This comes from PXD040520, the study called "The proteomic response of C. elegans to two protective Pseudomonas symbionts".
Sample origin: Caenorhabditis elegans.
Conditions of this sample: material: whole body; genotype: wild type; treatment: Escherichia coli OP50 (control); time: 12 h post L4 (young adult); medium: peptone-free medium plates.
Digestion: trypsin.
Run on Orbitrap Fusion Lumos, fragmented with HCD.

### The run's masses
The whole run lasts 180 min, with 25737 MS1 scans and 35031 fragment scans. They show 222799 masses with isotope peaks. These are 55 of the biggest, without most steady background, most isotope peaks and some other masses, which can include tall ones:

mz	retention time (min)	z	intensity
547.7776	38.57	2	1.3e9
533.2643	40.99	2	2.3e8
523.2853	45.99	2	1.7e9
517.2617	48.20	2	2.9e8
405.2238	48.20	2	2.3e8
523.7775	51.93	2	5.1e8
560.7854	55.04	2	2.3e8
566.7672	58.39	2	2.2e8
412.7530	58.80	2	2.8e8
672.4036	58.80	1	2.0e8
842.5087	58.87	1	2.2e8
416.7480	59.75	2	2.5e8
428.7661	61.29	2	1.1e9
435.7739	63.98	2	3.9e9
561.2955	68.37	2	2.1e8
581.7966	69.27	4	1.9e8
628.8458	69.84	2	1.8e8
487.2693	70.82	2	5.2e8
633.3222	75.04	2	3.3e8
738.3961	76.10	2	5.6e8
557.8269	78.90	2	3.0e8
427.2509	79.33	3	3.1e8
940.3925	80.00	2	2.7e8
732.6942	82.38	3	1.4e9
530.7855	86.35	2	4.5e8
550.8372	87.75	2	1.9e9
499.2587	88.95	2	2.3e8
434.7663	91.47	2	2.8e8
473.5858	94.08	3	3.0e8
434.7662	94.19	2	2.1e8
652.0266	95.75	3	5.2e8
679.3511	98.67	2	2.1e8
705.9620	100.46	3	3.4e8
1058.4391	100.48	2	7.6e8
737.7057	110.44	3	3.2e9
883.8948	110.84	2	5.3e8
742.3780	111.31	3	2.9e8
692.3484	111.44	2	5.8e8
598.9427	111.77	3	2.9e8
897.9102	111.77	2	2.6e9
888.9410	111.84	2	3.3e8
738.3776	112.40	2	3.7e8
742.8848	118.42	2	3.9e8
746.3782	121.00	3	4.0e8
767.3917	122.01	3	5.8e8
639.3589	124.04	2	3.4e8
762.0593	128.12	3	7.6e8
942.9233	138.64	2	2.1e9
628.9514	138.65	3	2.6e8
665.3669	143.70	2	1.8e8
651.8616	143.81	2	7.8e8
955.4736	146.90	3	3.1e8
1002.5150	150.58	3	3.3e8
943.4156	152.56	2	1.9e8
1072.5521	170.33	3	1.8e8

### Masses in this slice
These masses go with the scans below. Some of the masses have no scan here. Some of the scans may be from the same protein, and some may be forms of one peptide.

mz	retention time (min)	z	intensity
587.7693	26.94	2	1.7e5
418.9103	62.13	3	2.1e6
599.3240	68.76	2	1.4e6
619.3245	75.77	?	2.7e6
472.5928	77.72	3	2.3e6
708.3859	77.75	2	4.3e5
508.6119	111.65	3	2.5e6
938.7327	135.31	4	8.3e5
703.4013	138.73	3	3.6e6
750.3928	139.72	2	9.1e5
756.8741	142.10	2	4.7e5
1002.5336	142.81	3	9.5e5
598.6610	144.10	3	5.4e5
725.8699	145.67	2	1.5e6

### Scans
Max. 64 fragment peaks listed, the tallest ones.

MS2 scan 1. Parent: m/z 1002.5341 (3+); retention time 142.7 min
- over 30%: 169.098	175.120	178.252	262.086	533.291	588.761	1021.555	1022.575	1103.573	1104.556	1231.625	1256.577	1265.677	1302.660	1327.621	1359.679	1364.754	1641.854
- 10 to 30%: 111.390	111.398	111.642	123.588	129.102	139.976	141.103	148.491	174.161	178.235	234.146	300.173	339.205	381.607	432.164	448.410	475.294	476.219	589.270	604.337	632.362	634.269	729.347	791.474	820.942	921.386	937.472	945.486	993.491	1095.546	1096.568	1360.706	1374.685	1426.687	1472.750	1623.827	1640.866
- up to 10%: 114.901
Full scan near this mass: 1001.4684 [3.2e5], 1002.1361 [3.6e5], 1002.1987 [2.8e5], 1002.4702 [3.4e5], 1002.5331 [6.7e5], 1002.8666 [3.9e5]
Candidate: unassigned

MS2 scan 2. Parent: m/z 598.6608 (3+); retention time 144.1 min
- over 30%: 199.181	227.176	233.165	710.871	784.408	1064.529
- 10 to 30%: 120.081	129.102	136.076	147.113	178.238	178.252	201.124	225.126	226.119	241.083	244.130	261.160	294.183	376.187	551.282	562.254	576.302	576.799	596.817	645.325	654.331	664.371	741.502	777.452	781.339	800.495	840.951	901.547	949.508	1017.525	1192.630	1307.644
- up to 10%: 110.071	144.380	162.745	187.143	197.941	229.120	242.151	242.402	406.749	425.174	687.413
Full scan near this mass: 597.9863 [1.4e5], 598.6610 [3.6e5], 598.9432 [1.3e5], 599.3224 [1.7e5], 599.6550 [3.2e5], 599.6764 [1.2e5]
Candidate: LLFLDKN[Deamidated]GDLLQEFK 99%
Source protein: Thioredoxin domain-containing protein (txdc-12.1, Q9NA78)
Explained peaks:
120.081 F immonium
129.102 y1-H2O
147.113 y1
199.181 a2
201.124 LD-CO internal
227.176 b2
229.120 LD internal
233.165 LF-CO internal
242.151 LQ internal
244.130 DK internal
261.160 LF internal
294.183 y2
376.187 FLD internal
551.282 y4
596.817 y10(2+)
645.325 y11-H2O(2+)
654.331 y11(2+)
664.371 y5
710.871 y12(2+)
777.452 y6
784.408 y13(2+)
840.951 y14(2+)
949.508 y8
1017.525 b9
1064.529 y9
1192.630 y10
1307.644 y11

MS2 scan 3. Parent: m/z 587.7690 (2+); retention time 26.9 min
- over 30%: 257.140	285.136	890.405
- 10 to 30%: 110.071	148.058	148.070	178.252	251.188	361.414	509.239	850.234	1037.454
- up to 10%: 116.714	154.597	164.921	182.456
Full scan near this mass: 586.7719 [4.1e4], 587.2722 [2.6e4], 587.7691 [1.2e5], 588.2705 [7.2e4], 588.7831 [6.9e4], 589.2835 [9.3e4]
Candidate: HFPC[Carbamidomethyl]SASSGPK 60%
Source protein: GM2 Activator Protein family member (gmap-1, G5ECE7), if the peptide is right
Explained peaks:
110.071 H immonium
257.140 a2
285.136 b2
890.405 y9
1037.454 y10

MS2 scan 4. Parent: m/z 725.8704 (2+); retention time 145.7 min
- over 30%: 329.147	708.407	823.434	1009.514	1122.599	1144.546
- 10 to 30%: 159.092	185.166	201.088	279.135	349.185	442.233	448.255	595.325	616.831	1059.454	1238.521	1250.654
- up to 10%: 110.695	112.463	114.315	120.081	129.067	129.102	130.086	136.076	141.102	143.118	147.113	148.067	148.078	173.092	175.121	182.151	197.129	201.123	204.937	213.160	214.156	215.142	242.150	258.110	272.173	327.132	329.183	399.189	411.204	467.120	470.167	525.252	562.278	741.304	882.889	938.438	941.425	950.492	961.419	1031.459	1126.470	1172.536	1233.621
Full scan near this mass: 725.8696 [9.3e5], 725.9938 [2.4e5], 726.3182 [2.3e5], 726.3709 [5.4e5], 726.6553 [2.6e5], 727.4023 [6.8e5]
Candidate: AEQLWDLFVSSR 99%
Source protein: GM2 Activator Protein family member (gmap-1, G5ECE7)
Explained peaks:
120.081 F immonium
159.092 W immonium
173.092 a2
175.121 y1
201.088 b2
214.156 QL-CO internal
242.150 QL internal
258.110 EQ internal
329.147 b3
349.185 y3
442.233 b4
448.255 y4
595.325 y5
616.831 y10-H2O(2+)
708.407 y6
823.434 y7
1009.514 y8
1122.599 y9
1233.621 y10-NH3
1250.654 y10

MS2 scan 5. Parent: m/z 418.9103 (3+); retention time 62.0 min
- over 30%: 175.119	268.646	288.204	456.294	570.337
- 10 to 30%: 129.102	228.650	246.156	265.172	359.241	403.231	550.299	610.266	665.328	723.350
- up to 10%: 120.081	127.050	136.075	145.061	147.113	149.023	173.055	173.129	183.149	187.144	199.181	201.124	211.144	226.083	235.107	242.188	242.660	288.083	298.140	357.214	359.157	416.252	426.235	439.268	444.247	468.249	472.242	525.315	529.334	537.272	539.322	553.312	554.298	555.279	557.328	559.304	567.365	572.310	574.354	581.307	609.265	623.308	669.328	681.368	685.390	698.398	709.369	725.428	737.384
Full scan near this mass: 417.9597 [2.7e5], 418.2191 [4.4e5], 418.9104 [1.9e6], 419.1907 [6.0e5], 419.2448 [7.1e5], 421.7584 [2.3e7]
Candidate: IKDSIQNPLAR 99%
Source protein: Thioredoxin domain-containing protein (txdc-12.1, Q9NA78)
Explained peaks:
173.129 SI-CO internal
175.119 y1
183.149 PL-CO internal
201.124 SI internal
211.144 PL internal
228.650 y4(2+)
242.188 b2
246.156 y2
357.214 b3
359.241 y3
416.252 a4
426.235 b4-H2O
439.268 y4-NH3
444.247 b4
456.294 y4
529.334 a5
539.322 b5-H2O
553.312 y5-NH3
557.328 b5
570.337 y5
681.368 y6-NH3
685.390 b6
698.398 y6
Looks chimeric with: GDDFDIR, 2+, precursor 419.19. Ions: b2 173.055, b3 288.083, y2 288.204, y3 403.231, y4 550.299, y5 665.328

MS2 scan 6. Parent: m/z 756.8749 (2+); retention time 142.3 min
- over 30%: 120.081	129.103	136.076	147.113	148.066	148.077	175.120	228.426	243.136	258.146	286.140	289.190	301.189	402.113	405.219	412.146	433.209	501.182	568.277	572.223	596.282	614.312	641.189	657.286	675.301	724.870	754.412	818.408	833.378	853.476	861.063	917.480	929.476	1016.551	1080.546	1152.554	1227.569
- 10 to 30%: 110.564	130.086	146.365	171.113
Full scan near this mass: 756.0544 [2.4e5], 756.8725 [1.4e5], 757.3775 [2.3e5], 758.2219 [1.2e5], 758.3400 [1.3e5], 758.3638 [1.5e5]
Candidate: N[Deamidated]GLFYVLEQM[Oxidation]PGK 98%
Source protein: Putative phospholipase B-like 2 (F09B12.3, O62146)
Explained peaks:
120.081 F immonium
129.103 y1-H2O
130.086 y1-NH3
136.076 Y immonium
147.113 y1
258.146 a3
286.140 b3
301.189 y3
405.219 a4
433.209 b4
568.277 a5
596.282 b5
614.312 y10(2+)
754.412 y7-CH4SO
818.408 y7
853.476 y8-CH4SO
917.480 y8
1016.551 y9-CH4SO
1080.546 y9

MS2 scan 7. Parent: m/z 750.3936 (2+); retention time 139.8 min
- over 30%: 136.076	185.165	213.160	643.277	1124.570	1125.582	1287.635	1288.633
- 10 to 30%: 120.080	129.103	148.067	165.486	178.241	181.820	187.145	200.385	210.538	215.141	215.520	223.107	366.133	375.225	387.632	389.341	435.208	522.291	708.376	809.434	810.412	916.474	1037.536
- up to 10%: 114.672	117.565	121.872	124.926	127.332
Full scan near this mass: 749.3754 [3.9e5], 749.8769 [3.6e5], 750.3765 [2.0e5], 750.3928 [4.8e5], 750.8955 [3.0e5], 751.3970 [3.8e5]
Candidate: IVYSDLTWFVEK 99%
Source protein: Putative phospholipase B-like 2 (F09B12.3, O62146)
Explained peaks:
120.080 F immonium
129.103 y1-H2O
136.076 Y immonium
185.165 a2
187.145 LT-CO internal
213.160 b2
215.141 LT internal
366.133 YSD internal
375.225 y3
435.208 TWF internal
522.291 y4
708.376 y5
809.434 y6
1037.536 y8
1124.570 y9
1125.582 b9
1287.635 y10
1288.633 y10+i

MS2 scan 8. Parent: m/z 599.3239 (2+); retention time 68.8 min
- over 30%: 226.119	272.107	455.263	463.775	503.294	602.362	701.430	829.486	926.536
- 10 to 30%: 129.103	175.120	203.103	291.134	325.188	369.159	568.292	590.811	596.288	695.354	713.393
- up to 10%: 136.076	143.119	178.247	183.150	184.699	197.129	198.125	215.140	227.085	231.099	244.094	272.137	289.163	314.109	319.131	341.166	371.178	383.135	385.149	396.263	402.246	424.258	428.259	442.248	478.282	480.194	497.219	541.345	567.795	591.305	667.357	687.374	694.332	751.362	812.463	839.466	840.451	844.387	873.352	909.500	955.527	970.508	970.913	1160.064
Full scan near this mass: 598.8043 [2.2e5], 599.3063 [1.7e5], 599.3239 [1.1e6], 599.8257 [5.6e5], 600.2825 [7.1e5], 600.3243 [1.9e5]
Candidate: C[Pyro-carbamidomethyl]KPQVVTLNR 75%
Source protein: Nuclear protein localization protein 4 homolog 1 (npl-4.1, H2KYU6) (or a close relative), if the peptide is right
Explained peaks:
175.120 y1
197.129 TL-H2O internal
198.125 PQ-CO internal
215.140 TL internal
226.119 PQ internal
272.107 b2
272.137 y2-NH3
289.163 y2
325.188 PQV internal
341.166 a3
369.159 b3
402.246 y3
424.258 PQVV internal
455.263 y8-NH3(2+)
463.775 y8(2+)
480.194 b4-NH3
497.219 b4
503.294 y4
568.292 a5
590.811 precursor-NH3(2+)
596.288 b5
602.362 y5
667.357 a6
695.354 b6
701.430 y6
812.463 y7-NH3
829.486 y7
926.536 y8

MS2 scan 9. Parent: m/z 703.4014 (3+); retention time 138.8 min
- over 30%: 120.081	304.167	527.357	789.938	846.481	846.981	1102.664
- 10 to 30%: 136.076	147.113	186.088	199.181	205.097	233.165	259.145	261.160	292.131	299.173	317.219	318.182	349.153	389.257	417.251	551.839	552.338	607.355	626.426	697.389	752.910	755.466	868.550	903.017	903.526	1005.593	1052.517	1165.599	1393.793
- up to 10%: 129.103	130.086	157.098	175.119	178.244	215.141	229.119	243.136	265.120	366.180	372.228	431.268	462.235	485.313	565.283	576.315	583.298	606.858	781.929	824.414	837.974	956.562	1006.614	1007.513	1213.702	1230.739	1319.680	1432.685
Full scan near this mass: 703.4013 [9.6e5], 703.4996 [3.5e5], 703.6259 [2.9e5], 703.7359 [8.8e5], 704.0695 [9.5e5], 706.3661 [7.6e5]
Candidate: VGFLIGQYQPHLEVPLGIK 99%
Source protein: Nuclear protein localization protein 4 homolog 1 (npl-4.1, H2KYU6) (or a close relative)
Explained peaks:
120.081 F immonium
129.103 a2
130.086 y1-NH3
136.076 Y immonium
147.113 y1
157.098 b2
186.088 GQ internal
205.097 GF internal
215.141 LE-CO internal
229.119 EV internal
233.165 FL-CO internal
243.136 LE internal
261.160 FL internal
292.131 QY internal
299.173 IGQ internal
304.167 b3
317.219 y3
318.182 GFL internal
349.153 GQY internal
389.257 a4
417.251 b4
431.268 GFLI internal
462.235 IGQY internal
527.357 y5
551.839 y10(2+)
552.338 y10(2+)+i
576.315 PHLEV internal
606.858 y11-H2O(2+)
607.355 y11-NH3(2+)
626.426 y6
752.910 y13-NH3(2+)
755.466 y7
789.938 y14(2+)
837.974 y15-NH3(2+)
846.481 y15(2+)
846.981 y15(2+)+i
868.550 y8
903.017 y16(2+)
903.526 y16(2+)+i
1102.664 y10
1213.702 y11-NH3
1393.793 y12

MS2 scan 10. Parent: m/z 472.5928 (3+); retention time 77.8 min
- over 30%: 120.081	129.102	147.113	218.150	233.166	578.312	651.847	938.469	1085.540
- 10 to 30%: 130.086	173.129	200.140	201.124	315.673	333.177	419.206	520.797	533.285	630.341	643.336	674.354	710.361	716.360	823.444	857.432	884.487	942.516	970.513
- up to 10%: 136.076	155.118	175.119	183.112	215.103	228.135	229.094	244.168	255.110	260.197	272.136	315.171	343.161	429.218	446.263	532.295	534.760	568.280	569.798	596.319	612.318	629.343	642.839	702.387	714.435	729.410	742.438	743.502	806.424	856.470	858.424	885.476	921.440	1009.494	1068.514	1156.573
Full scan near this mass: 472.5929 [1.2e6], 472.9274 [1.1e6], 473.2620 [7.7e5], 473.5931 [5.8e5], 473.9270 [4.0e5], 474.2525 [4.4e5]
Candidate: LFDRPINNLDAK 99%
Source protein: GM2 Activator Protein family member (gmap-1, G5ECE7)
Explained peaks:
120.081 F immonium
129.102 y1-H2O
130.086 y1-NH3
147.113 y1
200.140 y2-H2O
201.124 y2-NH3
218.150 y2
228.135 IN internal
229.094 NN internal
233.166 a2
272.136 DR internal
333.177 y3
343.161 NLD internal
419.206 FDR internal
446.263 y4
520.797 y9(2+)
532.295 b4
569.798 y10-NH3(2+)
578.312 y10(2+)
612.318 b5-NH3
629.343 b5
642.839 y11-H2O(2+)
643.336 y11-NH3(2+)
651.847 y11(2+)
674.354 y6
856.470 b7
884.487 y8
942.516 a8
970.513 b8

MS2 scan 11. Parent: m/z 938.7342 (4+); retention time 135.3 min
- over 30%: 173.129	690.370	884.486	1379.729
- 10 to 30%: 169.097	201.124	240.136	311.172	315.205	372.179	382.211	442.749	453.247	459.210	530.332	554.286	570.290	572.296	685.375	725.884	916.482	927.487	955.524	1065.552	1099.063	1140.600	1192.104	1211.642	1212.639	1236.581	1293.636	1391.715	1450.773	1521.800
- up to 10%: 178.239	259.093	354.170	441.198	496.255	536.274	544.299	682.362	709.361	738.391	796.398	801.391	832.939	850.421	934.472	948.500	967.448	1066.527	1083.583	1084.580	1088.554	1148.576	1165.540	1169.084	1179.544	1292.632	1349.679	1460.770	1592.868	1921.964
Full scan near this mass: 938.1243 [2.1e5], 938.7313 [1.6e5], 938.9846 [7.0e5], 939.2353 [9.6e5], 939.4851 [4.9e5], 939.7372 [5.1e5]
Candidate: no confident match

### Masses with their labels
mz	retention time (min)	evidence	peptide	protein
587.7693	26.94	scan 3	HFPC[Carbamidomethyl]SASSGPK (uncertain)	gmap-1, if the peptide is right
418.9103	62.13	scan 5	IKDSIQNPLAR	txdc-12.1
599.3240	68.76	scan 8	C[Pyro-carbamidomethyl]KPQVVTLNR (uncertain)	npl-4.1 (or a close relative), if the peptide is right
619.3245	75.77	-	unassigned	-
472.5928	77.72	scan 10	LFDRPINNLDAK	gmap-1
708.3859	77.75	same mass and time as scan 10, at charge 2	LFDRPINNLDAK	gmap-1
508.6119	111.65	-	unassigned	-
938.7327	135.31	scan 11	unassigned	-
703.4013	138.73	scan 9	VGFLIGQYQPHLEVPLGIK	npl-4.1 (or a close relative)
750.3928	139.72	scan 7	IVYSDLTWFVEK	F09B12.3
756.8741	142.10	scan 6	N[Deamidated]GLFYVLEQM[Oxidation]PGK	F09B12.3
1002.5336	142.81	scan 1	unassigned	-
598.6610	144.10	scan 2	LLFLDKN[Deamidated]GDLLQEFK	txdc-12.1
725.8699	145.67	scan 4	AEQLWDLFVSSR	gmap-1

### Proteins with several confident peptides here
- Scans 2 and 5: 2 peptides of Thioredoxin domain-containing protein (txdc-12.1, Q9NA78). These scans cover residues 21-31 and 117-131 of its 186 residues.
- Scans 4 and 10: 2 peptides of GM2 Activator Protein family member (gmap-1, G5ECE7). These scans cover residues 185-196 and 210-221 of its 248 residues. Scan 3 may belong here too.
- Scans 6 and 7: 2 peptides of Putative phospholipase B-like 2 (F09B12.3, O62146). These scans cover residues 383-407 of its 582 residues.